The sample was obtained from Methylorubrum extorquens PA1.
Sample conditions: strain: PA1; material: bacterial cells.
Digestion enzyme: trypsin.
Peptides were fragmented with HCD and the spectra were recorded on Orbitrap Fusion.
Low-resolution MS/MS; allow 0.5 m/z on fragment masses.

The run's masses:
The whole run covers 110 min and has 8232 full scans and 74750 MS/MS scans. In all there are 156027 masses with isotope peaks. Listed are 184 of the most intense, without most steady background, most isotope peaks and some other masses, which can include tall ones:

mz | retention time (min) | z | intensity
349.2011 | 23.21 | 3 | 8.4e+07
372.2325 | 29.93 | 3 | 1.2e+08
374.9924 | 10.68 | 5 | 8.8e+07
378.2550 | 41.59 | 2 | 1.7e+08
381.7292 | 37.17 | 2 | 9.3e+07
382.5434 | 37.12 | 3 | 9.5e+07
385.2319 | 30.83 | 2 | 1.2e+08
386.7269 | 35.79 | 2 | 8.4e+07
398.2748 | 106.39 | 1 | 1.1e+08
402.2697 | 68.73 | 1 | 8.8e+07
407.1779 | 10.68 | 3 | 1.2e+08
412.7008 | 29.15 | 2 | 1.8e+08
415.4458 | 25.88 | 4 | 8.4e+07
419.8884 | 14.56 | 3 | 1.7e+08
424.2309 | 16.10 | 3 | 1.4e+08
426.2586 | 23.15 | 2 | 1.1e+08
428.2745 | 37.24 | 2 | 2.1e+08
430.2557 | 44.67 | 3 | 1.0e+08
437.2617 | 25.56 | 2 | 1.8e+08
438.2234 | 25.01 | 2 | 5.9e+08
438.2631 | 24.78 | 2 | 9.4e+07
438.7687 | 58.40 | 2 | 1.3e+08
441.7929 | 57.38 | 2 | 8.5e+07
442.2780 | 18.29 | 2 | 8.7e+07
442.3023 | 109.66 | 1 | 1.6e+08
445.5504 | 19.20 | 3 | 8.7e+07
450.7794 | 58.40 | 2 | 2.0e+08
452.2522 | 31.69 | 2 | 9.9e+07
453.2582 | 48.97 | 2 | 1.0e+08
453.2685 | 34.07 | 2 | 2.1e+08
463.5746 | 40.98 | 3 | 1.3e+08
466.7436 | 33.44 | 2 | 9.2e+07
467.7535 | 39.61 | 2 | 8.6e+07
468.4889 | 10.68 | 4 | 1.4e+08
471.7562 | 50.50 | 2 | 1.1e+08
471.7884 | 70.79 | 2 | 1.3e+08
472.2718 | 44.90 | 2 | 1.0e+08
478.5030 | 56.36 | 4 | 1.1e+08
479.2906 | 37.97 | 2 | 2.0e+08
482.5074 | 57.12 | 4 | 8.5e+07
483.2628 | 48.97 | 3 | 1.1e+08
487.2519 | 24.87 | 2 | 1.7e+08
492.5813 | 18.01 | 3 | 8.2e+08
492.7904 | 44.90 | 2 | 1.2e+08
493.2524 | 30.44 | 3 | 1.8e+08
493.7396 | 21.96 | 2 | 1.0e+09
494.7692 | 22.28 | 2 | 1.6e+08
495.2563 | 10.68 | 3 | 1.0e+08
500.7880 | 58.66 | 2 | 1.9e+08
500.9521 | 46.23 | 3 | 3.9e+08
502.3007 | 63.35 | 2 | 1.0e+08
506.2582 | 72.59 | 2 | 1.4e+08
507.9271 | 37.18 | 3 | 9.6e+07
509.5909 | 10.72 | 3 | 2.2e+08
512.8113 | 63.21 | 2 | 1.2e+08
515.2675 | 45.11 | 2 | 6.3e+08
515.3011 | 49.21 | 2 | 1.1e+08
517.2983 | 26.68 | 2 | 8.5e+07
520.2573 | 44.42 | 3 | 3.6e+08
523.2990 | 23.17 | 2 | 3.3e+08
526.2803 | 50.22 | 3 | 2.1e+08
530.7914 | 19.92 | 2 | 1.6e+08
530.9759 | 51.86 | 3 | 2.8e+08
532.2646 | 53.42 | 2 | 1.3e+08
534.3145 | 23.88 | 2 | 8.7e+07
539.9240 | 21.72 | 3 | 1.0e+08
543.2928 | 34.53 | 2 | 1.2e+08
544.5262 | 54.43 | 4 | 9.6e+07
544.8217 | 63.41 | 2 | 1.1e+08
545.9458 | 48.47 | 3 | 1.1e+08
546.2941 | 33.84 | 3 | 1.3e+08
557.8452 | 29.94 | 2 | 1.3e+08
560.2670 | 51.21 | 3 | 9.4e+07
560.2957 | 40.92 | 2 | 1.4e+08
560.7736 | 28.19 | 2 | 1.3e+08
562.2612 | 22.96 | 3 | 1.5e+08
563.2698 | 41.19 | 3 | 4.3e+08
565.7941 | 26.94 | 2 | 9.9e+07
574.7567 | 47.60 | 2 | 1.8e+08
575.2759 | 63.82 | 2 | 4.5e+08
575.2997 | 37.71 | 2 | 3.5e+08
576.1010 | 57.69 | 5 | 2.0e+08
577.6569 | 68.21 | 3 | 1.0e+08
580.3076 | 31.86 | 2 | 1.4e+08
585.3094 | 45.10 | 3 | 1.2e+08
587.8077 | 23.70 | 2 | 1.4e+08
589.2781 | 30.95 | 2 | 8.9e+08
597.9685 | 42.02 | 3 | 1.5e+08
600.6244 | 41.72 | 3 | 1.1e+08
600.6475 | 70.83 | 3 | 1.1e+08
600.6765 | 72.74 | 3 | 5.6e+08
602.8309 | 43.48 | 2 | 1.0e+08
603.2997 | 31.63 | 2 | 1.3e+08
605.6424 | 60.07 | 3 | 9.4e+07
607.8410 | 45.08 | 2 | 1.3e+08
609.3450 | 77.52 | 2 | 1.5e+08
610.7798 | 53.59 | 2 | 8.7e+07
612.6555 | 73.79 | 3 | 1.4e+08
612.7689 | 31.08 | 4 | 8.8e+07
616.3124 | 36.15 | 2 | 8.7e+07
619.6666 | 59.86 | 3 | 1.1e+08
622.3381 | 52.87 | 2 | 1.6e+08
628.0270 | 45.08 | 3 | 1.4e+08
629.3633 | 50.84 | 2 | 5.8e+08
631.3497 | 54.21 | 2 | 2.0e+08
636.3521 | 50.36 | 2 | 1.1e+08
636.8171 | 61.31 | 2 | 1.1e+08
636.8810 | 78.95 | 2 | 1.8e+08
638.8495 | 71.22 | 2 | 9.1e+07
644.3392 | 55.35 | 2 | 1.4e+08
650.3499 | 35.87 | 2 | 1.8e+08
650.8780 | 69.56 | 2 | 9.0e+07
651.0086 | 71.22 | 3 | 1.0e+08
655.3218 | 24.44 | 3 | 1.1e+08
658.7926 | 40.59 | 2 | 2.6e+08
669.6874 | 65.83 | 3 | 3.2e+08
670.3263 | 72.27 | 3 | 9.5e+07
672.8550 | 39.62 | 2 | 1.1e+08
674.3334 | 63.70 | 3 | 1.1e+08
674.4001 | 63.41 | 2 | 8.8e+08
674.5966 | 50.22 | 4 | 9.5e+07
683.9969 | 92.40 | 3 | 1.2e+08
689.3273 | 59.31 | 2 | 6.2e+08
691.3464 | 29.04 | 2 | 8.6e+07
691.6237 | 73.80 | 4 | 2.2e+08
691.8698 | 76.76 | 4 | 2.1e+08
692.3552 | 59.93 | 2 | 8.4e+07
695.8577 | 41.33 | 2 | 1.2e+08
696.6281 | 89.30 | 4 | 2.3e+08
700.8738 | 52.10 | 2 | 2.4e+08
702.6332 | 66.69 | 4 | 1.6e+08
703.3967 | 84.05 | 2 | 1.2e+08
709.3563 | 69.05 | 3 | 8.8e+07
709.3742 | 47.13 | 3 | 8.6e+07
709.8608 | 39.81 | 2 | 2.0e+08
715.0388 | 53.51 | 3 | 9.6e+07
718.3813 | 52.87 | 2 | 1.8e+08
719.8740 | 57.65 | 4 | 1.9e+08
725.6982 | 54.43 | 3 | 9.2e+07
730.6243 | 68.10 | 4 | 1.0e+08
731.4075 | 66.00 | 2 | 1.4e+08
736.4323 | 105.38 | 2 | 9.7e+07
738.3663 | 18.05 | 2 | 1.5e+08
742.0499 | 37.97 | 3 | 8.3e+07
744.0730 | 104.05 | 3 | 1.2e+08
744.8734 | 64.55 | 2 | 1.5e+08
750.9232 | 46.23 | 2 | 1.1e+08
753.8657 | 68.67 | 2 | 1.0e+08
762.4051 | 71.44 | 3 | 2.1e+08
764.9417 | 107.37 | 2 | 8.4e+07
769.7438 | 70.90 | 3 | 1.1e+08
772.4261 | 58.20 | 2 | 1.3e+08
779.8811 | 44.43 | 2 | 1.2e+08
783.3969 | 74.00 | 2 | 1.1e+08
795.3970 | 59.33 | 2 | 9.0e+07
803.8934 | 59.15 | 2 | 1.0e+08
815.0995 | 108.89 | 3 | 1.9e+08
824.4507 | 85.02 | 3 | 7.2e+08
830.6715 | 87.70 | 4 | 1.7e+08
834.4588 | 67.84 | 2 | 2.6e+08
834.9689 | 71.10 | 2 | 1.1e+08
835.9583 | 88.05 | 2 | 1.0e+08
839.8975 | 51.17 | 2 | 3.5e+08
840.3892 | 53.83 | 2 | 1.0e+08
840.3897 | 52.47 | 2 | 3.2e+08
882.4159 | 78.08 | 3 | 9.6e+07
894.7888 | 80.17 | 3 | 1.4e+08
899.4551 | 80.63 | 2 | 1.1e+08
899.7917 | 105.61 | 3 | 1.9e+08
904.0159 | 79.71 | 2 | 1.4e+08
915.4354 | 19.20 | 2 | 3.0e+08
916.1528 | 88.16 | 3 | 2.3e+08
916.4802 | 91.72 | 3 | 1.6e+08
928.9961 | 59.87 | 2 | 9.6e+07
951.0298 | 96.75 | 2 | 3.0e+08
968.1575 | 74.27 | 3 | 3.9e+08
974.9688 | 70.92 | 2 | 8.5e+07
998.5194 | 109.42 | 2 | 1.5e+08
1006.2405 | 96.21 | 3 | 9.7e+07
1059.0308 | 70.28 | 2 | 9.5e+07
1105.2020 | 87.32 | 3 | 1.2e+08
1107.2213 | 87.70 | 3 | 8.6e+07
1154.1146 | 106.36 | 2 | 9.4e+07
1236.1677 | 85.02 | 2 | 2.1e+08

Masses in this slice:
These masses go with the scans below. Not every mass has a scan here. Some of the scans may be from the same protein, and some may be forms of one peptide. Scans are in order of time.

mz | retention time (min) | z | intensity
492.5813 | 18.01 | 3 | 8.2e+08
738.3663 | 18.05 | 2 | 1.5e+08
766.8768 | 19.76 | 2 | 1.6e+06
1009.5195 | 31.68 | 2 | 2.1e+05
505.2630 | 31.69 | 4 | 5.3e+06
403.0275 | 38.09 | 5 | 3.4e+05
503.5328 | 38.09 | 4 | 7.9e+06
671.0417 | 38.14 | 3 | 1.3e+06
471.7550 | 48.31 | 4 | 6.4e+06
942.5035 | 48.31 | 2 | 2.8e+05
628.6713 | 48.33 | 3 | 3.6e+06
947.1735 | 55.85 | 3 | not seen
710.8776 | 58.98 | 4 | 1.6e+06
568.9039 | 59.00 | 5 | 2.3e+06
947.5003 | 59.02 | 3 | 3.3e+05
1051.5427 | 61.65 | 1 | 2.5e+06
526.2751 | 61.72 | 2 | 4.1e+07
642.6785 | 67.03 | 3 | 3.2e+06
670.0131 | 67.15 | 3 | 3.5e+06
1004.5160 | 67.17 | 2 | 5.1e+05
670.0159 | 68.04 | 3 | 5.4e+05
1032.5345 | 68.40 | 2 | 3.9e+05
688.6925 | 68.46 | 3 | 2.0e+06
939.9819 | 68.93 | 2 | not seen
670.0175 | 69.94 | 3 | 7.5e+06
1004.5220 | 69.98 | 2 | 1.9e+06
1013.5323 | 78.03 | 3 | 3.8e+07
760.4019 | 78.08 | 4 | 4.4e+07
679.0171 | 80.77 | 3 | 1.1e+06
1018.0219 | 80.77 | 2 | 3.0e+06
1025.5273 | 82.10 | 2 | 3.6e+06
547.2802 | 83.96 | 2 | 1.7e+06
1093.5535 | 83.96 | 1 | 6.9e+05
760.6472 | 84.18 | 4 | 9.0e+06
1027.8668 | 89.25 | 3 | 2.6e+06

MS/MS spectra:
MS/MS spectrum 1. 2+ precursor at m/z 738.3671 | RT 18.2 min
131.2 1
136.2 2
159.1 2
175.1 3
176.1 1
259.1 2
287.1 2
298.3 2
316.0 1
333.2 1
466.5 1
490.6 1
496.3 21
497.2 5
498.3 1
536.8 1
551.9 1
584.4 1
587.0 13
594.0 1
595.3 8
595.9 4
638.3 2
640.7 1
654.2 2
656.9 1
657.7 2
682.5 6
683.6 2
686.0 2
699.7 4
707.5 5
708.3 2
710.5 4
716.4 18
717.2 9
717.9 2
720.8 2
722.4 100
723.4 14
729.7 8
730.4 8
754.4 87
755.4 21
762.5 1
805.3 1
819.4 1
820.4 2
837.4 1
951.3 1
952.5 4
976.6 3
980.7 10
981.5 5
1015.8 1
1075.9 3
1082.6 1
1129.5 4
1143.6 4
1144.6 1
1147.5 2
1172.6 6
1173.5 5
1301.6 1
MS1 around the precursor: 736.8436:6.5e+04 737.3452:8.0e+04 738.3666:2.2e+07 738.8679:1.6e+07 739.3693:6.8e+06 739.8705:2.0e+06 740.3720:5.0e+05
Identified fragments:
175.1: y1 +R
333.2: y3 +GT
496.3: y4 +Y
722.4: y6 +PE
595.3: y10++
287.1: b3 +TGQ
754.4: b7
980.7: b9 +PE
1143.6: b10 +Y
1301.6: b12 +GT
976.6: y8-NH3
952.5: a9
723.4: y6 isotope
755.4: b7 isotope
981.5: b9 isotope
1144.6: b10 isotope
Peptide call: TGQPVRDPEYGTR
Match confidence: firm, 99%
Protein: Methanol dehydrogenase, alpha subunit (mxaF, A0A1P8QPB7, Methylorubrum extorquens)

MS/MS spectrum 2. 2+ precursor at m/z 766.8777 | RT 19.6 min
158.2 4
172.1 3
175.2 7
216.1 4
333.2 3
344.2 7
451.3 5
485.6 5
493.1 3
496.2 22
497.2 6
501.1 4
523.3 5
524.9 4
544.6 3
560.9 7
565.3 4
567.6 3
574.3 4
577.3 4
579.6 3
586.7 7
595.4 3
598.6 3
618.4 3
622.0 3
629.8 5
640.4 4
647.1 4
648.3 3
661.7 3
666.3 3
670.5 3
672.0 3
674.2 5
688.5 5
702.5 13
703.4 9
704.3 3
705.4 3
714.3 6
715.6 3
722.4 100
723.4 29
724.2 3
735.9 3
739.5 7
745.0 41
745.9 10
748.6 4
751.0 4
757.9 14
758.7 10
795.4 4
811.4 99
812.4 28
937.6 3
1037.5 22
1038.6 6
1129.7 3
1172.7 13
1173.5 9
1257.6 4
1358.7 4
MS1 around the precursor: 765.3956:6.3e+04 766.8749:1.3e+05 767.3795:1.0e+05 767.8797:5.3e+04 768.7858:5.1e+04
Relative to scan 1, this peptide measures about 57.02 Da heavier. The peaks in common include scan 1's y1, y3, y4, y6 and y10++. Moved by the same mass: scan 1's b3 to 344.2, b7 to 811.4, b9 to 1037.5, b12 to 1358.7.
Identified fragments:
175.2: y1 +R
333.2: y3 +GT
496.2: y4 +Y
722.4: y6 +PE
595.4: y10++
216.1: b2 +(cam)-TG
344.2: b3 +Q
811.4: b7
1037.5: b9 +PE
1257.6: b11 +YG
1358.7: b12 +T
158.2: y1-NH3
705.4: y6-NH3
523.3: b5-NH3
1172.7: y10-NH3 or a10
757.9: parent-H2O++
497.2: y4 isotope
723.4: y6 isotope
812.4: b7 isotope
1038.6: b9 isotope
Peptide call: (cam)-TGQPVRDPEYGTR
Match confidence: tentative, 55%
Not ruled out: something unlisted (tentative, 45%)
Protein: Methanol dehydrogenase, alpha subunit (mxaF, A0A1P8QPB7, Methylorubrum extorquens), if the peptide is right

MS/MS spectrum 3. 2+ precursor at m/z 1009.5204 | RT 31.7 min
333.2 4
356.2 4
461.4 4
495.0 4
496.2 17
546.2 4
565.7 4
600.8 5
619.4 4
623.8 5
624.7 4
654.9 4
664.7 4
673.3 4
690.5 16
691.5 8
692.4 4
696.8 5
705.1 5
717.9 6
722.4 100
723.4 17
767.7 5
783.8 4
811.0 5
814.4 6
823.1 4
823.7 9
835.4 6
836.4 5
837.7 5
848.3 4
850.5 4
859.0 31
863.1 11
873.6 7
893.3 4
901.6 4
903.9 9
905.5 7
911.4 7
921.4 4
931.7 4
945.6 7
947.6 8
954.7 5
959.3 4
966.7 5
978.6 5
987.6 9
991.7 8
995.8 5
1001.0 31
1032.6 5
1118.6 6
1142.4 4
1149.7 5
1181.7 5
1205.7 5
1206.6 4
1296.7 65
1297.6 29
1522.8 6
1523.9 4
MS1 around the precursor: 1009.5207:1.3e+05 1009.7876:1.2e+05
Against scan 1, the neutral mass is about 542.31 Da heavier. Shared peaks include that scan's y3, y4 and y6. Moved by the same mass: that scan's b7 to 1296.7 (b12 here), b9 to 1522.8 (b14 here).
Identified fragments:
333.2: y3 +GTR
496.2: y4 +Y
722.4: y6 +PE
859.0: y15++
1181.7: b11
1296.7: b12 +D
1522.8: b14 +PE
863.1: b16-H2O++
673.3: a7
723.4: y6 isotope
1297.6: b12 isotope
1523.9: b14 isotope
Peptide call: SVDLKTGQPVRDPEYGTR
Match confidence: good, 90%
Protein: Methanol dehydrogenase, alpha subunit (mxaF, A0A1P8QPB7, Methylorubrum extorquens)

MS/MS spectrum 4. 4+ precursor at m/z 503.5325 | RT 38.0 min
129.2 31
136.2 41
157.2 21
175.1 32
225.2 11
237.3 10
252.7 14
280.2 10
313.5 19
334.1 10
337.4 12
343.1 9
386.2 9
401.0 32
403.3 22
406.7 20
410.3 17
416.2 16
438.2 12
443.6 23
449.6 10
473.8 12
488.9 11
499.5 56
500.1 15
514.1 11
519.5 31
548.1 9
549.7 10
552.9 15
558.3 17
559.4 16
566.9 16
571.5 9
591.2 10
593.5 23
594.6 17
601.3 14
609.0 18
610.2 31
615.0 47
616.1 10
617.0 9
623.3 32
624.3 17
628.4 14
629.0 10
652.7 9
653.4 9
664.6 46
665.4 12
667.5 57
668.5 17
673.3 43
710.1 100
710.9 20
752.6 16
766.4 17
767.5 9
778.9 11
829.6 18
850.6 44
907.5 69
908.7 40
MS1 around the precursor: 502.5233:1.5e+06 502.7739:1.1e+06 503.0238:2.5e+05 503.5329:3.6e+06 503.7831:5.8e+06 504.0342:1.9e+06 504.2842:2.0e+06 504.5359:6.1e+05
Identified fragments:
175.1: y1 +R
403.3: y3 +LD
667.5: y5 +YT
766.4: y6 +V
710.1: y12++
473.8: y12+++
519.5: y13+++ +H
593.5: b5
566.9: b10++
623.3: b11++ +I
673.3: b12++ +V
157.2: y1-H2O
386.2: y3-NH3
225.2: b2-NH3
499.5: parent-H2O++++
136.2: imm(Y)
668.5: y5 isotope
767.5: y6 isotope
Peptide call: KLLTHPDRNGIVYTLDR
Match confidence: firm, 99%
Protein: Methanol dehydrogenase, alpha subunit (mxaF, A0A1P8QPB7, Methylorubrum extorquens)

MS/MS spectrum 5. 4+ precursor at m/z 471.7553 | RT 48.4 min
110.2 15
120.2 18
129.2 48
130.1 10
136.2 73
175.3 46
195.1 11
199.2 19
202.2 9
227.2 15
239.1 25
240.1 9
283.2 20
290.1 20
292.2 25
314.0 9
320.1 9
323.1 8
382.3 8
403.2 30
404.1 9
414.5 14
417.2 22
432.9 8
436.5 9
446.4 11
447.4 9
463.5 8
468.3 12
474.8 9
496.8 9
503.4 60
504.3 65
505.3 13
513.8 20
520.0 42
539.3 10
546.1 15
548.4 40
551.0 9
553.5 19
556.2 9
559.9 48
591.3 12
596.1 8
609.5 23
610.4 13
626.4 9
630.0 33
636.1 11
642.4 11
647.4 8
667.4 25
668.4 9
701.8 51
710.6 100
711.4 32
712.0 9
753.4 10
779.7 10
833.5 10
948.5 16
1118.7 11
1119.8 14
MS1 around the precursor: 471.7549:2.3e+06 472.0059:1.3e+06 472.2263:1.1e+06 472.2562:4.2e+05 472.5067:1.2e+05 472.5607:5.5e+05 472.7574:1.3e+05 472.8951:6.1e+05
Compared with scan 4, this peptide measures about 127.11 Da lighter. The peaks in common include that scan's y1, y3, y5, y12++ and y13+++. Shifted by that mass, divided by the ion's charge: scan 4's b10++ to 503.4 (b9++ here), b11++ to 559.9 (b10++ here), b12++ to 609.5 (b11++ here).
Identified fragments:
175.3: y1 +R
290.1: y2 +D
403.2: y3 +L
202.2: y3++
504.3: y4 +T
667.4: y5 +Y
710.6: y12++
520.0: y13+++ +H
553.5: y14+++ +T
591.3: y15+++ +L
227.2: b2 +LL
833.5: b7
417.2: b7++
948.5: b8 +N(deam)
474.8: b8++
503.4: b9++ +G
1118.7: b10 +I
559.9: b10++
609.5: b11++ +V
551.0: b10-H2O++
199.2: a2
110.2: imm(H)
136.2: imm(Y)
404.1: y3 isotope
505.3: y4 isotope
668.4: y5 isotope
Peptide call: LLTHPDRN(deam)GIVYTLDR
Match confidence: firm, 98%
Protein: Methanol dehydrogenase, alpha subunit (mxaF, A0A1P8QPB7, Methylorubrum extorquens)

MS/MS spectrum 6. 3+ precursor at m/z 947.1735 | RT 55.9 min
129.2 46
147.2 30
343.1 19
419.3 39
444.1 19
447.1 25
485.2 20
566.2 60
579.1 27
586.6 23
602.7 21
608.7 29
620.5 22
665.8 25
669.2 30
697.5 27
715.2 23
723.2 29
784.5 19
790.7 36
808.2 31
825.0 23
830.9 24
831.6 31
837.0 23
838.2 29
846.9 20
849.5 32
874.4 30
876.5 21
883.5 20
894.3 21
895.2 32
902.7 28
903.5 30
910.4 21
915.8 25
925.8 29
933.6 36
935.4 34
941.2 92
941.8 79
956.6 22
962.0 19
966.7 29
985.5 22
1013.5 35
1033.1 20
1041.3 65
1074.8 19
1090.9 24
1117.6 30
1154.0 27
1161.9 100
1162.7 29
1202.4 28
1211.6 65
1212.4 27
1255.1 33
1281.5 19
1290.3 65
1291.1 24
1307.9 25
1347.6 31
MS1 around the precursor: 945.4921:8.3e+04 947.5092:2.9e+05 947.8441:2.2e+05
Identified fragments:
147.2: y1 +K
419.3: y4 +SAN
874.4: y9
1117.6: b10
608.7: b11++ +V
1041.3: b18++
1161.9: b21++ +GAL
1211.6: b22++ +V
1255.1: b23++ +S
837.0: b23+++
1290.3: b24++ +A
1347.6: b25++ +N
129.2: y1-H2O
447.1: b4-H2O
1202.4: b22-H2O++
941.2: parent-H2O+++
Peptide call: LLTHPDRNGIVYTLDRTDGALVSANK
Match confidence: good, 90%
Protein: Methanol dehydrogenase, alpha subunit (mxaF, A0A1P8QPB7, Methylorubrum extorquens)

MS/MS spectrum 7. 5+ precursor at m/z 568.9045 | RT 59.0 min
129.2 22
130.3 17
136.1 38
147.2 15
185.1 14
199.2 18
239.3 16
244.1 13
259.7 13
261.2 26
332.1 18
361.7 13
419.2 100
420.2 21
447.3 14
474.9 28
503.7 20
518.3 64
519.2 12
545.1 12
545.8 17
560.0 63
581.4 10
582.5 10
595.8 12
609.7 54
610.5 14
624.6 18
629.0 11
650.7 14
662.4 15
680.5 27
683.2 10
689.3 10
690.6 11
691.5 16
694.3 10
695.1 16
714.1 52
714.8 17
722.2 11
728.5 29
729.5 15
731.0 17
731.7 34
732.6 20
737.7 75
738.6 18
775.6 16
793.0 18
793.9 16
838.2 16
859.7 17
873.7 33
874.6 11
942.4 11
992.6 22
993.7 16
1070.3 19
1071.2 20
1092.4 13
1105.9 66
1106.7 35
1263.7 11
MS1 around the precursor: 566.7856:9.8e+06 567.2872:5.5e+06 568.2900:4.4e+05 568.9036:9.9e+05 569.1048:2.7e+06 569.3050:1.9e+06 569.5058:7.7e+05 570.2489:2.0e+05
Compared with scan 5, the neutral mass is about 956.49 Da heavier. Shared peaks include that scan's b8++, b10++ and b11++. Moved by the same mass, divided by the ion's charge: scan 5's y3++ to 680.5 (y13++ here).
Identified fragments:
147.2: y1 +K
261.2: y2 +N
332.1: y3 +A
419.2: y4 +S
518.3: y5 +V
259.7: y5++
680.5: y13++
731.0: y14++ +T
793.0: y22+++
474.9: b8++
560.0: b10++ +GI
609.7: b11++ +V
1070.3: b19++
714.1: b19+++
1105.9: b20++ +A
737.7: b20+++
244.1: y2-NH3
447.3: b4-H2O
199.2: a2
722.2: y20+++ or y14-H2O++
136.1: imm(Y)
420.2: y4 isotope
519.2: y5 isotope
Peptide call: LLTHPDRN(deam)GIVYTLDRTDGALVSANK
Match confidence: good, 90%
Protein: Methanol dehydrogenase, alpha subunit (mxaF, A0A1P8QPB7, Methylorubrum extorquens)

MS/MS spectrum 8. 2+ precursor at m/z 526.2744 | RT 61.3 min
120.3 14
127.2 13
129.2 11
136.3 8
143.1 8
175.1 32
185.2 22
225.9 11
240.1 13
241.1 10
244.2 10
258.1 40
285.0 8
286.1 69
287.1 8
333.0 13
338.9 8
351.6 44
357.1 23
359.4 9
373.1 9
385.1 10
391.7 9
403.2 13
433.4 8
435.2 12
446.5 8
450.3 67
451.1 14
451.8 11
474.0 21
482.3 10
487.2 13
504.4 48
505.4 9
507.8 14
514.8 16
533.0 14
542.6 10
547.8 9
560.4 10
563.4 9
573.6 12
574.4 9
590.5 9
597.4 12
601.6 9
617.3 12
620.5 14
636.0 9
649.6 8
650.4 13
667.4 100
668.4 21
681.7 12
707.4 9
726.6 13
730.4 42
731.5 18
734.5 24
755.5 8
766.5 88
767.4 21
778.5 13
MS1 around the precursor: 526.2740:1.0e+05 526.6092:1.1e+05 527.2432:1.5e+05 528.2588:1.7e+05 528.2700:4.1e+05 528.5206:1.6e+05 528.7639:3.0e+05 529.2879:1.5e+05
Against scan 5, this peptide measures about 832.46 Da lighter. The peaks in common include that scan's y1, y3, y4 and y5. Moved by the same mass: that scan's b10 to 286.1 (b3 here).
Identified fragments:
175.1: y1 +R
403.2: y3 +LD
504.4: y4 +T
667.4: y5 +Y
766.5: y6 +V
286.1: b3 +N(deam)GI
385.1: b4 +V
487.2: y4-NH3
650.4: y5-NH3
258.1: a3
136.3: imm(Y)
505.4: y4 isotope
668.4: y5 isotope
767.4: y6 isotope
Peptide call: N(deam)GIVYTLDR
Match confidence: firm, 98%
Protein: Methanol dehydrogenase, alpha subunit (mxaF, A0A1P8QPB7, Methylorubrum extorquens)

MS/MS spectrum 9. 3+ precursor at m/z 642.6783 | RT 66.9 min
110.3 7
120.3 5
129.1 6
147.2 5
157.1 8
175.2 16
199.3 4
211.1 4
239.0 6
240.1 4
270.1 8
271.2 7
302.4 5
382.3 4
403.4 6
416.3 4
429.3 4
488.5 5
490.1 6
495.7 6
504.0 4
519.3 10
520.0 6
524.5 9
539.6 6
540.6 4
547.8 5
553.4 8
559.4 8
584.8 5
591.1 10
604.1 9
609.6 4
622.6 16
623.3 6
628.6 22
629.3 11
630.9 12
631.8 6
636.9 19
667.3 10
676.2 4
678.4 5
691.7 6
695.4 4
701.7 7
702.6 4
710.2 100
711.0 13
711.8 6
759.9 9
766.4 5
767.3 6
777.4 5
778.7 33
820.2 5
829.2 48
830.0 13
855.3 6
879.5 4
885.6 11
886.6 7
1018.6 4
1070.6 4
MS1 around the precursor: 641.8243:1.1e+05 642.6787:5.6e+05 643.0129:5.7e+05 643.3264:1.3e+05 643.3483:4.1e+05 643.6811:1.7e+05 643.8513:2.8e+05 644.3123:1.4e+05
Compared with scan 5, the neutral mass is about 42.02 Da heavier. Recurring here: that scan's y1, y3, y5 and y12++. Shifted by that mass, divided by the ion's charge: that scan's b8++ to 495.7, b9++ to 524.5.
Identified fragments:
175.2: y1 +R
403.4: y3 +LD
667.3: y5 +YT
766.4: y6 +V
879.5: y7 +I
604.1: y10++ +RNG
710.2: y12++ +PD
778.7: y13++ +H
519.3: y13+++
829.2: y14++ +T
885.6: y15++ +L
270.1: b2 +(carb)-LL
495.7: b8++
524.5: b9++ +G
129.1: a1
636.9: parent-H2O+++
Peptide call: (carb)-LLTHPDRNGIVYTLDR
Match confidence: good, 85%
Not ruled out: something unlisted (speculative, 15%)
Protein: Methanol dehydrogenase, alpha subunit (mxaF, A0A1P8QPB7, Methylorubrum extorquens)

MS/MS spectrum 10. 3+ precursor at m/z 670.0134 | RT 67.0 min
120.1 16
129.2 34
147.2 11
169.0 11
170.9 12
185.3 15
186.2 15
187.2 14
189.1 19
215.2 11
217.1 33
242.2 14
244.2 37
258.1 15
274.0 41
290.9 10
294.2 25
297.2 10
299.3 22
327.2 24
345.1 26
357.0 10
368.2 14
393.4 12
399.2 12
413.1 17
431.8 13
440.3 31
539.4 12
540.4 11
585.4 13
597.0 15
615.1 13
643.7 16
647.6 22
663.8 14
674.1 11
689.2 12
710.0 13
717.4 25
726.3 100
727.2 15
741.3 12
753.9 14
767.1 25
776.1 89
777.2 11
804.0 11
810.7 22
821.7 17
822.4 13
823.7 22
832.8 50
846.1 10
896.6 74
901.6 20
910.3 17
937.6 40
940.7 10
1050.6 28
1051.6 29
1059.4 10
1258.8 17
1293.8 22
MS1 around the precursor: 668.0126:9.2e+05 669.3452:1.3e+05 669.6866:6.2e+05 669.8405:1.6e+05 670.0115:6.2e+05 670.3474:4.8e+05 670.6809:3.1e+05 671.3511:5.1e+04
Identified fragments:
147.2: y1 +K
294.2: y2 +F
393.4: y3 +V
937.6: y8
1050.6: y9 +L
1293.8: y11 +N(deam)K
647.6: y11++
726.3: y13++ +SA
776.1: y14++ +V
832.8: y15++ +L
896.6: y17++ +GA
217.1: b2 +TD
274.0: b3 +G
345.1: b4 +A
129.2: y1-H2O
767.1: y14-H2O++
327.2: b4-H2O
440.3: b5-H2O
189.1: a2
120.1: imm(F)
Peptide call: TDGALVSAN(deam)KLDDTVNVFK
Match confidence: good, 95%
Protein: Methanol dehydrogenase, alpha subunit (mxaF, A0A1P8QPB7, Methylorubrum extorquens)

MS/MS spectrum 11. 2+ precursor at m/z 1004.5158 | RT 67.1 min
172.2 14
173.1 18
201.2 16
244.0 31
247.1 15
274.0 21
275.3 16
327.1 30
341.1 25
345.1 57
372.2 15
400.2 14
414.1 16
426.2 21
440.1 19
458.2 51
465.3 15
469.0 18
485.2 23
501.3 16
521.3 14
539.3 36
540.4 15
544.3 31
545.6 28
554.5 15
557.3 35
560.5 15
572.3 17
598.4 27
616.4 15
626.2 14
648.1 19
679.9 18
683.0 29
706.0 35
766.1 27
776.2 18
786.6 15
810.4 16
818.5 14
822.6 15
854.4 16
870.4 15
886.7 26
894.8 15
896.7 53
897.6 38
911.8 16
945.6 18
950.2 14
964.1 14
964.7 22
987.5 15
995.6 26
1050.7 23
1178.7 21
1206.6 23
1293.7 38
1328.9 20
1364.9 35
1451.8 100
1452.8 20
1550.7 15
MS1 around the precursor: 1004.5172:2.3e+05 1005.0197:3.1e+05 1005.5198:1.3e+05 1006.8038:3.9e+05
Same neutral mass as scan 10, at another charge and at about the same time. Shared peaks include that scan's b3, b4, y9, y11, y14++ and y17++.
Identified fragments:
822.6: y7
1050.7: y9 +LD
1178.7: y10 +K
1293.7: y11 +N(deam)
1364.9: y12 +A
683.0: y12++
1451.8: y13 +S
1550.7: y14 +V
776.2: y14++
896.7: y17++ +GAL
274.0: b3 +TDG
345.1: b4 +A
458.2: b5 +L
557.3: b6 +V
327.1: b4-H2O
440.1: b5-H2O
539.3: b6-H2O
626.2: b7-H2O
616.4: a7
995.6: parent-H2O++
540.4: b6-H2O isotope
1452.8: y13 isotope
Peptide call: TDGALVSAN(deam)KLDDTVNVFK
Match confidence: good, 95%
Protein: Methanol dehydrogenase, alpha subunit (mxaF, A0A1P8QPB7, Methylorubrum extorquens)

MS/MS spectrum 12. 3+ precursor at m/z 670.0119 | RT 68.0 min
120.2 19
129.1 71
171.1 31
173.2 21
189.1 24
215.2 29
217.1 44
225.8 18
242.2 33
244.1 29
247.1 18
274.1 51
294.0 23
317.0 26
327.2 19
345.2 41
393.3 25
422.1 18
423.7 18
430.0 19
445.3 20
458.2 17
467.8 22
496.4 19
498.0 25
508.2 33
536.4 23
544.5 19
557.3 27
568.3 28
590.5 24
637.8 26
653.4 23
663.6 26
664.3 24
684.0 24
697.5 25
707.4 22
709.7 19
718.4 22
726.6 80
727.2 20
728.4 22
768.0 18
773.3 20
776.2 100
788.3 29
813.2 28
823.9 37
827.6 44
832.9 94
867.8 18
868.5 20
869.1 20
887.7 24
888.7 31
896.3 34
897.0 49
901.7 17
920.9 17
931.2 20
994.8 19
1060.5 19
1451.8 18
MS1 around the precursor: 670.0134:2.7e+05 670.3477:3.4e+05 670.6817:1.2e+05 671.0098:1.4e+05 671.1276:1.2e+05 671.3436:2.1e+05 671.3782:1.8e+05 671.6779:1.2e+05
The same neutral mass as scan 11, in a different charge state. A modification may sit on another residue here, which would move the fragments between the two sites. Recurring here: that scan's b3, b4, b5, b6, y13, y14++ and y17++.
Identified fragments:
393.3: y3 +VFK
508.2: y4 +N(deam)
590.5: y10++
1451.8: y13 +SAN
726.6: y13++
776.2: y14++ +V
832.9: y15++ +L
896.3: y17++ +GA
217.1: b2 +TD
274.1: b3 +G
345.2: b4 +A
458.2: b5 +L
557.3: b6 +V
129.1: y1-H2O
887.7: y17-H2O++
327.2: b4-H2O
697.5: b8-H2O
189.1: a2
664.3: parent-H2O+++
120.2: imm(F)
Peptide call: TDGALVSANKLDDTVN(deam)VFK
Match confidence: fair, 65%
Not ruled out: TDGALVSAN(deam)KLDDTVNVFK (speculative, 30%)
Protein: Methanol dehydrogenase, alpha subunit (mxaF, A0A1P8QPB7, Methylorubrum extorquens)

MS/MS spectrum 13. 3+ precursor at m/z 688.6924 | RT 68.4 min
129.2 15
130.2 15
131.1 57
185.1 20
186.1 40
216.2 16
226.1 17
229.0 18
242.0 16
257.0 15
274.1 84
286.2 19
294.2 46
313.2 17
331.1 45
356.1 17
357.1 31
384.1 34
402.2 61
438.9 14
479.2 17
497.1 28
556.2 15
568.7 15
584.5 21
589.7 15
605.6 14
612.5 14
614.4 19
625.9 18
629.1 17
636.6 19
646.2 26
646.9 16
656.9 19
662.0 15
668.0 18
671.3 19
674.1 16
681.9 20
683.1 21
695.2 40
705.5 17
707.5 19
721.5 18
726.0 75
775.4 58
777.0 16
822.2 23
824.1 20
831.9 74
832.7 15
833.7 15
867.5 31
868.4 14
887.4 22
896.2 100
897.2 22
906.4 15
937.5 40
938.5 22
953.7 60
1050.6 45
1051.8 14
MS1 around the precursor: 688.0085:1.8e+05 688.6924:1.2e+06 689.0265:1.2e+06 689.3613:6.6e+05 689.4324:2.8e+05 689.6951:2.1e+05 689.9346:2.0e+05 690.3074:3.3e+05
Relative to scan 10, the neutral mass is about 56.04 Da heavier. Recurring here: scan 10's y2, y8, y9, y13++ and y17++.
Identified fragments:
294.2: y2 +FK
707.5: y6
937.5: y8 +DD
1050.6: y9 +L
589.7: y10++ +K
646.9: y11++ +N
726.0: y13++ +SA
775.4: y14++ +V
831.9: y15++ +L
867.5: y16++ +A
896.2: y17++ +G
953.7: y18++ +D
274.1: b2 +(cam)-TD
331.1: b3 +G
402.2: b4 +A
614.4: b6 +LV
129.2: y1-H2O
313.2: b3-H2O
384.1: b4-H2O
131.1: a1
938.5: y8 isotope
1051.8: y9 isotope
Peptide call: (cam)-TDGALVSANKLDDTVNVFK
Match confidence: fair, 65%
Not ruled out: something unlisted (speculative, 35%)
Protein: Methanol dehydrogenase, alpha subunit (mxaF, A0A1P8QPB7, Methylorubrum extorquens), if the peptide is right

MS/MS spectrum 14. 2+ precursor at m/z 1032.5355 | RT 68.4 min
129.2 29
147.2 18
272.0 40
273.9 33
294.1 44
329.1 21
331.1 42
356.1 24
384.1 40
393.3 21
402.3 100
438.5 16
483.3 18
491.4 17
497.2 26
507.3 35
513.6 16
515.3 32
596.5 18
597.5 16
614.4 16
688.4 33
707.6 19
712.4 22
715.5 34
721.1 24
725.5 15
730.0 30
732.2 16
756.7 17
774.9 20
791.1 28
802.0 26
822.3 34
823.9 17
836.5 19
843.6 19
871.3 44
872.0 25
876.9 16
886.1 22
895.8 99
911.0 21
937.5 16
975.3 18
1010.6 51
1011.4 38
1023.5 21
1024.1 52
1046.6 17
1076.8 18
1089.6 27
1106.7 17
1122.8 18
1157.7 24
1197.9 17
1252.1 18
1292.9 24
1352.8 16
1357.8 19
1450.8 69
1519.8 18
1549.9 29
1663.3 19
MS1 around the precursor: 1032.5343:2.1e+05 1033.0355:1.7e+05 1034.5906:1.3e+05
Compared with scan 10, the neutral mass is about 56.04 Da heavier. Shared peaks include scan 10's y1, y2, y3 and y8.
Identified fragments:
147.2: y1 +K
294.1: y2 +F
393.3: y3 +V
507.3: y4 +N
707.6: y6 +TV
822.3: y7 +D
937.5: y8 +D
1292.9: y11 +NKL
1450.8: y13 +SA
1549.9: y14 +V
895.8: y17++ +GAL
273.9: b2 +(cam)-TD
331.1: b3 +G
402.3: b4 +A
515.3: b5 +L
614.4: b6 +V
1357.8: b13
730.0: b14++ +T
836.5: b16++ +VN
886.1: b17++ +V
129.2: y1-H2O
384.1: b4-H2O
497.2: b5-H2O
596.5: b6-H2O
1023.5: parent-H2O++
Peptide call: (cam)-TDGALVSANKLDDTVNVFK
Match confidence: tentative, 60%
Not ruled out: something unlisted (tentative, 40%)
Protein: Methanol dehydrogenase, alpha subunit (mxaF, A0A1P8QPB7, Methylorubrum extorquens), if the peptide is right

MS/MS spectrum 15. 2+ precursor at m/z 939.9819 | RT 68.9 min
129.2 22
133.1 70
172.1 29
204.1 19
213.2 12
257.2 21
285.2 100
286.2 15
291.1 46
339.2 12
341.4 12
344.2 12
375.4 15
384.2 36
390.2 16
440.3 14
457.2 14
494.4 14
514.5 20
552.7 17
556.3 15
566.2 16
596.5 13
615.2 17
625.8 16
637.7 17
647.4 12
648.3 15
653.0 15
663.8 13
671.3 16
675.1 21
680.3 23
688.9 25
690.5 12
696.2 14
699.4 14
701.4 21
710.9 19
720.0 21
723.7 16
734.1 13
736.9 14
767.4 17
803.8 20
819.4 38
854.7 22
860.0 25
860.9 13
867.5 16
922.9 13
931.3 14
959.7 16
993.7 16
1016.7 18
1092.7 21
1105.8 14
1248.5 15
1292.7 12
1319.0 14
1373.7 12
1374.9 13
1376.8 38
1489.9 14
Identified fragments:
133.1: y1 +N
204.1: y2 +A
291.1: y3 +S
390.2: y4 +V
854.7: y16++
172.1: b2 +NG
285.2: b3 +I
384.2: b4 +V
648.3: b6 +YT
1248.5: b11
1376.8: b13 +GA
1489.9: b14 +L
556.3: y6-H2O
257.2: a3
Peptide call: NGIVYTLDRTDGALVSAN
Match confidence: firm, 99%
Protein: Methanol dehydrogenase, alpha subunit (mxaF, A0A1P8QPB7, Methylorubrum extorquens)

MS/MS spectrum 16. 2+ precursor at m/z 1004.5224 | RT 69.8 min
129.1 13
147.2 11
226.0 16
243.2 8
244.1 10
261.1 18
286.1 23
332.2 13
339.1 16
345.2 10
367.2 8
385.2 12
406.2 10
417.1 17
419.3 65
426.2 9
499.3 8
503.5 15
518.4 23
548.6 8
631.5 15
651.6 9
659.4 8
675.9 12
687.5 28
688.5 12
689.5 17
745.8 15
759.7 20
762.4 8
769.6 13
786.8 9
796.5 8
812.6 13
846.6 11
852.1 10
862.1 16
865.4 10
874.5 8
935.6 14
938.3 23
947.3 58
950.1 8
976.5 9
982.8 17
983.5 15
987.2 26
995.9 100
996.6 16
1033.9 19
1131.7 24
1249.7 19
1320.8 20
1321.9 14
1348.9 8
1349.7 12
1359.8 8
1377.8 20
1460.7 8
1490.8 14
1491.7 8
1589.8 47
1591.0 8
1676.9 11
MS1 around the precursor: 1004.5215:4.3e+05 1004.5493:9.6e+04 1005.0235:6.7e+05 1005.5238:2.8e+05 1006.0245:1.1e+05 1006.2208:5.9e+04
Compared with scan 7, the neutral mass is about 832.46 Da lighter. Recurring here: scan 7's y1, y2, y3, y4 and y5. Moved by the same mass, divided by the ion's charge: that scan's b20++ to 689.5 (b13++ here).
Identified fragments:
147.2: y1 +K
261.1: y2 +N
332.2: y3 +A
419.3: y4 +S
518.4: y5 +V
631.5: y6 +L
874.5: y9 +DGA
1131.7: y11 +RT
1359.8: y13 +LD
1460.7: y14 +T
812.6: y15++ +Y
862.1: y16++ +V
947.3: y18++ +GI
286.1: b3 +N(deam)GI
385.2: b4 +V
762.4: b7 +YTL
1249.7: b11
1377.8: b13 +GA
689.5: b13++
1490.8: b14 +L
1589.8: b15 +V
1676.9: b16 +S
129.1: y1-H2O
243.2: y2-H2O
244.1: y2-NH3
367.2: b4-H2O
1349.7: a13
995.9: parent-H2O++
1491.7: b14 isotope
1591.0: b15 isotope
Peptide call: N(deam)GIVYTLDRTDGALVSANK
Match confidence: firm, 98%
Protein: Methanol dehydrogenase, alpha subunit (mxaF, A0A1P8QPB7, Methylorubrum extorquens)

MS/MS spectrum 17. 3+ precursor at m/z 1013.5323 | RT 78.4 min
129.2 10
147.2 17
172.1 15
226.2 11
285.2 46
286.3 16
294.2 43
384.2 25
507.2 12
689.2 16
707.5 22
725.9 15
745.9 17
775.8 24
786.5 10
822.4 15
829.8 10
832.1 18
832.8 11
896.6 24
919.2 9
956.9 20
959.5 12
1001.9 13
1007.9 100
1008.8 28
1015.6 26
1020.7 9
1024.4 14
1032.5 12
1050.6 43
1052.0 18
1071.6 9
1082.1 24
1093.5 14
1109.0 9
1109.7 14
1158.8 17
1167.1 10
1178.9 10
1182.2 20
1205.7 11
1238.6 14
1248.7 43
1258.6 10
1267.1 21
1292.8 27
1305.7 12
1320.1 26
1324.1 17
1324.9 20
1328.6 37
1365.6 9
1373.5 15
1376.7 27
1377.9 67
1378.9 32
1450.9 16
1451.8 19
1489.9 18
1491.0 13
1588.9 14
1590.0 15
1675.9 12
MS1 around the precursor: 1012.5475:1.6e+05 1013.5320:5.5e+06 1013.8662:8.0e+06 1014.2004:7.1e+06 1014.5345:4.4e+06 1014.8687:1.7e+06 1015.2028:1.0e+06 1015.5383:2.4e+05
Compared with scan 15, this peptide measures about 1159.63 Da heavier. The peaks in common include that scan's b2, b3, b4, b11, b13 and b14. Shifted by that mass: that scan's y1 to 1292.8 (y11 here), y3 to 1450.9 (y13 here).
Identified fragments:
147.2: y1 +K
294.2: y2 +F
507.2: y4 +NV
707.5: y6 +TV
822.4: y7 +D
1050.6: y9 +LD
1292.8: y11 +NK
1450.9: y13 +SA
725.9: y13++
775.8: y14++ +V
832.1: y15++ +L
1082.1: y20++
1328.6: y24++
1377.9: y25++ +V
919.2: y25+++
172.1: b2 +NG
285.2: b3 +I
384.2: b4 +V
1248.7: b11
1305.7: b12 +G
1376.7: b13 +A
689.2: b13++
1489.9: b14 +L
745.9: b14++
1588.9: b15 +V
1675.9: b16 +S
1052.0: b20++
1109.0: b21++ +D
1267.1: b24++ +DTV
1324.1: b25++ +N
1373.5: b26++ +V
129.2: y1-H2O
1015.6: b9-NH3
1032.5: b9 or y9-H2O
1007.9: parent-H2O+++
1491.0: b14 isotope
1590.0: b15 isotope
Peptide call: NGIVYTLDRTDGALVSANKLDDTVNVFK
Match confidence: firm, 99%
Protein: Methanol dehydrogenase, alpha subunit (mxaF, A0A1P8QPB7, Methylorubrum extorquens)

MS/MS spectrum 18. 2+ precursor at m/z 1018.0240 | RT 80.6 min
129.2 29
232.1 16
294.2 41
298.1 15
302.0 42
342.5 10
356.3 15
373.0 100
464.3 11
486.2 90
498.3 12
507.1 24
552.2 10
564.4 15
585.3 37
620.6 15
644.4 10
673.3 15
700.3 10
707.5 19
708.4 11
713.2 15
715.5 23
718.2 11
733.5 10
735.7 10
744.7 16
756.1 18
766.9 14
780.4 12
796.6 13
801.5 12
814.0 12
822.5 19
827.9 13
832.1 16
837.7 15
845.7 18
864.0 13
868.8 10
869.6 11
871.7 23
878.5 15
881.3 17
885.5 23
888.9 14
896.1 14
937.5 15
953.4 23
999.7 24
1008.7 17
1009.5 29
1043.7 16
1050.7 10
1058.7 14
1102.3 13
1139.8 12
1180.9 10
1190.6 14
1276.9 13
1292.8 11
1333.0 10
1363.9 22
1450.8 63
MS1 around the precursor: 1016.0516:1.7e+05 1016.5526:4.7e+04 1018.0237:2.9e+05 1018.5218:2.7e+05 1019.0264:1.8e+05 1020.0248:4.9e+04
Relative to scan 10, the neutral mass is about 27.02 Da heavier. The peaks in common include scan 10's y2, y8, y9 and y17++.
Identified fragments:
294.2: y2 +FK
507.1: y4 +NV
707.5: y6 +TV
822.5: y7 +D
937.5: y8 +D
1050.7: y9 +L
1292.8: y11 +NK
1363.9: y12 +A
1450.8: y13 +S
832.1: y15++ +LV
896.1: y17++ +GA
953.4: y18++ +D
302.0: b3 +(fo)-TDG
373.0: b4 +A
486.2: b5 +L
585.3: b6 +V
871.7: b17++
129.2: y1-H2O
644.4: a7
715.5: a8 or b14++
708.4: y6 isotope
Peptide call: (fo)-TDGALVSANKLDDTVNVFK
Match confidence: good, 90%
Protein: Methanol dehydrogenase, alpha subunit (mxaF, A0A1P8QPB7, Methylorubrum extorquens)

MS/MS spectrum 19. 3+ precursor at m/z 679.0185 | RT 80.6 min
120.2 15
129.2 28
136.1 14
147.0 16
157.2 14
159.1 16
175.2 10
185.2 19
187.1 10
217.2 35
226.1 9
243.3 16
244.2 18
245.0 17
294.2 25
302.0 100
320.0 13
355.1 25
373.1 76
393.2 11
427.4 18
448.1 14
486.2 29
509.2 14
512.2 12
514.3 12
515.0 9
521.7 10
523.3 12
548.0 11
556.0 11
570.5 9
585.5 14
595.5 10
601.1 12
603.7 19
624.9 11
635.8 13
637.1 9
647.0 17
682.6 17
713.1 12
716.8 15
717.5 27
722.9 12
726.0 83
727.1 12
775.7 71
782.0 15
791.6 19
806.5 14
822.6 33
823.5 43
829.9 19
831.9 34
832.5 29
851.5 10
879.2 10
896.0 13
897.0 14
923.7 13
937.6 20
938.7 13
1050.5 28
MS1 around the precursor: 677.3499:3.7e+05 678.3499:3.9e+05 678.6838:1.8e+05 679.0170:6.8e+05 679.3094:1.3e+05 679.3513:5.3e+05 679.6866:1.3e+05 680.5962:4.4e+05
The same neutral mass as scan 18, at another charge and at about the same time. Shared peaks include that scan's b3, b4, b5, y2, y9, y15++ and y17++.
Identified fragments:
147.0: y1 +K
294.2: y2 +F
393.2: y3 +V
1050.5: y9
647.0: y11++ +NK
682.6: y12++ +A
726.0: y13++ +S
775.7: y14++ +V
831.9: y15++ +L
896.0: y17++ +GA
302.0: b3 +(fo)-TDG
373.1: b4 +A
486.2: b5 +L
355.1: b4-H2O
217.2: a2
120.2: imm(F)
Peptide call: (fo)-TDGALVSANKLDDTVNVFK
Match confidence: good, 90%
Protein: Methanol dehydrogenase, alpha subunit (mxaF, A0A1P8QPB7, Methylorubrum extorquens)

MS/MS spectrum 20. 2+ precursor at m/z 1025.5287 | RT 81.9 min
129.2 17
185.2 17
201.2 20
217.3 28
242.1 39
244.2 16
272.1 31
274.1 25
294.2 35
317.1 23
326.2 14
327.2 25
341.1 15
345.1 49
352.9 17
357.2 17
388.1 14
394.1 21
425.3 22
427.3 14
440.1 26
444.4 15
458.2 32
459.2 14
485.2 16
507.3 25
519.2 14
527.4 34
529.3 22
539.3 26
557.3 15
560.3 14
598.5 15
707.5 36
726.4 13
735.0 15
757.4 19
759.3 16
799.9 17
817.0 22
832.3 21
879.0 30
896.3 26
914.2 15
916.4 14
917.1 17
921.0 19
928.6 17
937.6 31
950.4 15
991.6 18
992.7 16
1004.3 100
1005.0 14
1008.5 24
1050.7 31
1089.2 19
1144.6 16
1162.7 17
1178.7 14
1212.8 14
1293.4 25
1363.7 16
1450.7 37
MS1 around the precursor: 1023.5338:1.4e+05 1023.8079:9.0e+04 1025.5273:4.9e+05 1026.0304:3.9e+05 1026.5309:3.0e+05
Identified fragments: -
Peptide call: unidentified

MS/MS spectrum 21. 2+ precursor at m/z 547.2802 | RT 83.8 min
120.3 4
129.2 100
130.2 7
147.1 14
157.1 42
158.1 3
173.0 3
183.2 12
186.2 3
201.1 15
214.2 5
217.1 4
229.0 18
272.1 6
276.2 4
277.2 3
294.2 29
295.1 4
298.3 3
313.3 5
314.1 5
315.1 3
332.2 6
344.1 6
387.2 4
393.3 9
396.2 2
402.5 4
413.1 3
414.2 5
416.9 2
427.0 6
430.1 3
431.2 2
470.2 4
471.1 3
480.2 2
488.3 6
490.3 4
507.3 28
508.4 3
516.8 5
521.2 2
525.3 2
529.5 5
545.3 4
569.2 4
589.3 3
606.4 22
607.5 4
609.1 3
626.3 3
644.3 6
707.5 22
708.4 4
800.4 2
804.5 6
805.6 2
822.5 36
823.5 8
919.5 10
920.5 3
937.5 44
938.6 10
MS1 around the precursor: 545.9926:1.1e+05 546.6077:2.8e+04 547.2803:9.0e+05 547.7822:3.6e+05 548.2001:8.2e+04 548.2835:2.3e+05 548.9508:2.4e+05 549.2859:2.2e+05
Against scan 17, the neutral mass is about 1945.03 Da lighter. Shared peaks include scan 17's y1, y2, y4, y6 and y7.
Identified fragments:
147.1: y1 +K
294.2: y2 +F
393.3: y3 +V
507.3: y4 +N
606.4: y5 +V
707.5: y6 +T
822.5: y7 +D
937.5: y8 +D
157.1: b1 +(carb)-L
272.1: b2 +D
387.2: b3 +D
488.3: b4 +T
800.4: b7 +VNV
276.2: y2-H2O
490.3: y4-NH3
589.3: y5-NH3
804.5: y7-H2O
470.2: b4-H2O
569.2: b5-H2O
129.2: a1
919.5: y8-H2O or a8
120.3: imm(F)
508.4: y4 isotope
607.5: y5 isotope
708.4: y6 isotope
805.6: y7-H2O isotope
823.5: y7 isotope
938.6: y8 isotope
Peptide call: (carb)-LDDTVNVFK
Match confidence: good, 85%
Not ruled out: something unlisted (speculative, 15%)
Protein: Methanol dehydrogenase, alpha subunit (mxaF, A0A1P8QPB7, Methylorubrum extorquens)

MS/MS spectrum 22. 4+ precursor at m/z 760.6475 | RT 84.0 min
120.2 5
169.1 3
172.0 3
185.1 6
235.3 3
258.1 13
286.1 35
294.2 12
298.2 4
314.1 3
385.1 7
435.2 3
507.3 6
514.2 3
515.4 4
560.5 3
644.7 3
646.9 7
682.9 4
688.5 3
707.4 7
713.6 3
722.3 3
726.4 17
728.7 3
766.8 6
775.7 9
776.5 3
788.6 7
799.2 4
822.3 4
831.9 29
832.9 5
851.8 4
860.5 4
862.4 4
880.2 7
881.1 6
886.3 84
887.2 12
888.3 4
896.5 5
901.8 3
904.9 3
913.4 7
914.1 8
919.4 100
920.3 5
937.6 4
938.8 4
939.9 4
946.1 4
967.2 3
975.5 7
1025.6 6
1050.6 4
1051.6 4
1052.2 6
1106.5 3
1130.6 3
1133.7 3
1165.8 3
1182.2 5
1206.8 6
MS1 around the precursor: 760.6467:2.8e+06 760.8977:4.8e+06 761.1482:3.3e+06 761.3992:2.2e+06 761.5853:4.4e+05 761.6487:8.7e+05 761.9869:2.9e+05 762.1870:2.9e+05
Compared with scan 17, the neutral mass is about 0.99 Da heavier. The peaks in common include that scan's b20++, y2, y4, y6, y9, y13++, y14++ and y15++.
Identified fragments:
294.2: y2 +FK
507.3: y4 +NV
707.4: y6 +TV
1050.6: y9 +LDD
726.4: y13++
775.7: y14++ +V
831.9: y15++ +L
286.1: b3 +N(deam)GI
385.1: b4 +V
1052.2: b20++
258.1: a3
120.2: imm(F)
1051.6: y9 isotope
Peptide call: N(deam)GIVYTLDRTDGALVSANKLDDTVNVFK
Match confidence: good, 90%
Protein: Methanol dehydrogenase, alpha subunit (mxaF, A0A1P8QPB7, Methylorubrum extorquens)

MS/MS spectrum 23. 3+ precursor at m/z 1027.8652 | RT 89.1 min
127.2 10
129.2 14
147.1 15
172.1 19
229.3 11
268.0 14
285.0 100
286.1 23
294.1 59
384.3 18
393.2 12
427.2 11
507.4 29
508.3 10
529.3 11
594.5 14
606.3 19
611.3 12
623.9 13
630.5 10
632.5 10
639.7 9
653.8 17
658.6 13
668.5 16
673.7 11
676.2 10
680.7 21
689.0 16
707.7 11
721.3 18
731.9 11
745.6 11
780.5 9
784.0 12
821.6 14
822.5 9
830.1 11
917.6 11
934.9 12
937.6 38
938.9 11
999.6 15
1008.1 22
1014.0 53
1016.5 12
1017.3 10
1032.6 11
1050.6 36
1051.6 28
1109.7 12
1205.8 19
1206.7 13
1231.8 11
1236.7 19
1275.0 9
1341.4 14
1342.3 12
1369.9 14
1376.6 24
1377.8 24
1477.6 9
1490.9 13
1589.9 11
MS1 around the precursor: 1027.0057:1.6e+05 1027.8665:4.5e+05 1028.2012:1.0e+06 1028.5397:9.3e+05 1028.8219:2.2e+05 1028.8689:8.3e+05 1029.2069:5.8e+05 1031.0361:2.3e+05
Relative to scan 17, this peptide measures about 43.00 Da heavier. The peaks in common include that scan's b13, b13++, b14++, y1, y2, y4, y6 and y9.
Identified fragments:
147.1: y1 +K
294.1: y2 +F
393.2: y3 +V
507.4: y4 +N
606.3: y5 +V
707.7: y6 +T
937.6: y8 +DD
1050.6: y9 +L
611.3: y10++ +K(carb)
668.5: y11++ +N
917.6: y17++
172.1: b2 +NG
285.0: b3 +I
384.3: b4 +V
1032.6: b9
1376.6: b13
689.0: b13++
745.6: b14++ +L
129.2: y1-H2O
529.3: b5-H2O
1016.5: b19++ or y19-H2O++
508.3: y4 isotope
1051.6: y9 isotope
Peptide call: NGIVYTLDRTDGALVSANK(carb)LDDTVNVFK
Match confidence: good, 90%
Protein: Methanol dehydrogenase, alpha subunit (mxaF, A0A1P8QPB7, Methylorubrum extorquens)

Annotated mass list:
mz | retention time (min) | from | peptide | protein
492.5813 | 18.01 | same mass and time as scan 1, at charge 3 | TGQPVRDPEYGTR | mxaF
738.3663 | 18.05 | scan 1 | TGQPVRDPEYGTR | mxaF
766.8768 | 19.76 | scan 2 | (cam)-TGQPVRDPEYGTR (uncertain) | mxaF, if the peptide is right
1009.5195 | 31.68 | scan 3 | SVDLKTGQPVRDPEYGTR | mxaF
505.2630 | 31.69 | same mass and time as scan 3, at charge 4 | SVDLKTGQPVRDPEYGTR | mxaF
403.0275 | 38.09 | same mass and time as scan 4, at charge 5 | KLLTHPDRNGIVYTLDR | mxaF
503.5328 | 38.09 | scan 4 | KLLTHPDRNGIVYTLDR | mxaF
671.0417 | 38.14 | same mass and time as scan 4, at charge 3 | KLLTHPDRNGIVYTLDR | mxaF
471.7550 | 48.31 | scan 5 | LLTHPDRN(deam)GIVYTLDR | mxaF
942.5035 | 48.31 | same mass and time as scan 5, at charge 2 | LLTHPDRN(deam)GIVYTLDR | mxaF
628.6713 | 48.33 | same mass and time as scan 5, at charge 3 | LLTHPDRN(deam)GIVYTLDR | mxaF
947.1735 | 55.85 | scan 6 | LLTHPDRNGIVYTLDRTDGALVSANK | mxaF
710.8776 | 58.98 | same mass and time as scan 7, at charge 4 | LLTHPDRN(deam)GIVYTLDRTDGALVSANK | mxaF
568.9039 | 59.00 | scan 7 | LLTHPDRN(deam)GIVYTLDRTDGALVSANK | mxaF
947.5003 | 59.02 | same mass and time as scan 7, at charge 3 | LLTHPDRN(deam)GIVYTLDRTDGALVSANK | mxaF
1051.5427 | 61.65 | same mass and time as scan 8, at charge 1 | N(deam)GIVYTLDR | mxaF
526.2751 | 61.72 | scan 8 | N(deam)GIVYTLDR | mxaF
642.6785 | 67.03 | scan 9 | (carb)-LLTHPDRNGIVYTLDR | mxaF
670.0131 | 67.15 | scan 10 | TDGALVSAN(deam)KLDDTVNVFK | mxaF
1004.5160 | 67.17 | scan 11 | TDGALVSAN(deam)KLDDTVNVFK | mxaF
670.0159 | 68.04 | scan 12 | TDGALVSANKLDDTVN(deam)VFK (site uncertain) | mxaF
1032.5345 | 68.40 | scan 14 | (cam)-TDGALVSANKLDDTVNVFK (uncertain) | mxaF, if the peptide is right
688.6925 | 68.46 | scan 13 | (cam)-TDGALVSANKLDDTVNVFK (uncertain) | mxaF, if the peptide is right
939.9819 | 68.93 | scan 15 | NGIVYTLDRTDGALVSAN | mxaF
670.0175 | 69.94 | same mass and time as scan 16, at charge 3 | N(deam)GIVYTLDRTDGALVSANK | mxaF
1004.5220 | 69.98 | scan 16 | N(deam)GIVYTLDRTDGALVSANK | mxaF
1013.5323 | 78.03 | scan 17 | NGIVYTLDRTDGALVSANKLDDTVNVFK | mxaF
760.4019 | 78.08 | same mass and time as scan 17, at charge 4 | NGIVYTLDRTDGALVSANKLDDTVNVFK | mxaF
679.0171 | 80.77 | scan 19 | (fo)-TDGALVSANKLDDTVNVFK | mxaF
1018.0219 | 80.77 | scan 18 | (fo)-TDGALVSANKLDDTVNVFK | mxaF
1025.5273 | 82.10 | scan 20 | unknown | -
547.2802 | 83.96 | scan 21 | (carb)-LDDTVNVFK | mxaF
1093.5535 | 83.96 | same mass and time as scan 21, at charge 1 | (carb)-LDDTVNVFK | mxaF
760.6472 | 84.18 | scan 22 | N(deam)GIVYTLDRTDGALVSANKLDDTVNVFK | mxaF
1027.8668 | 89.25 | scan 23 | NGIVYTLDRTDGALVSANK(carb)LDDTVNVFK | mxaF

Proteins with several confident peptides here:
- Scans 1, 3, 4, 5, 6, 7, 8, 9, 10, 11, 12, 15, 16, 17, 18, 19, 21, 22 and 23: 11 peptides of Methanol dehydrogenase, alpha subunit (mxaF, A0A1P8QPB7, Methylorubrum extorquens). These scans cover residues 351-404 of its 626 residues. Scans 2, 13 and 14 may belong here too.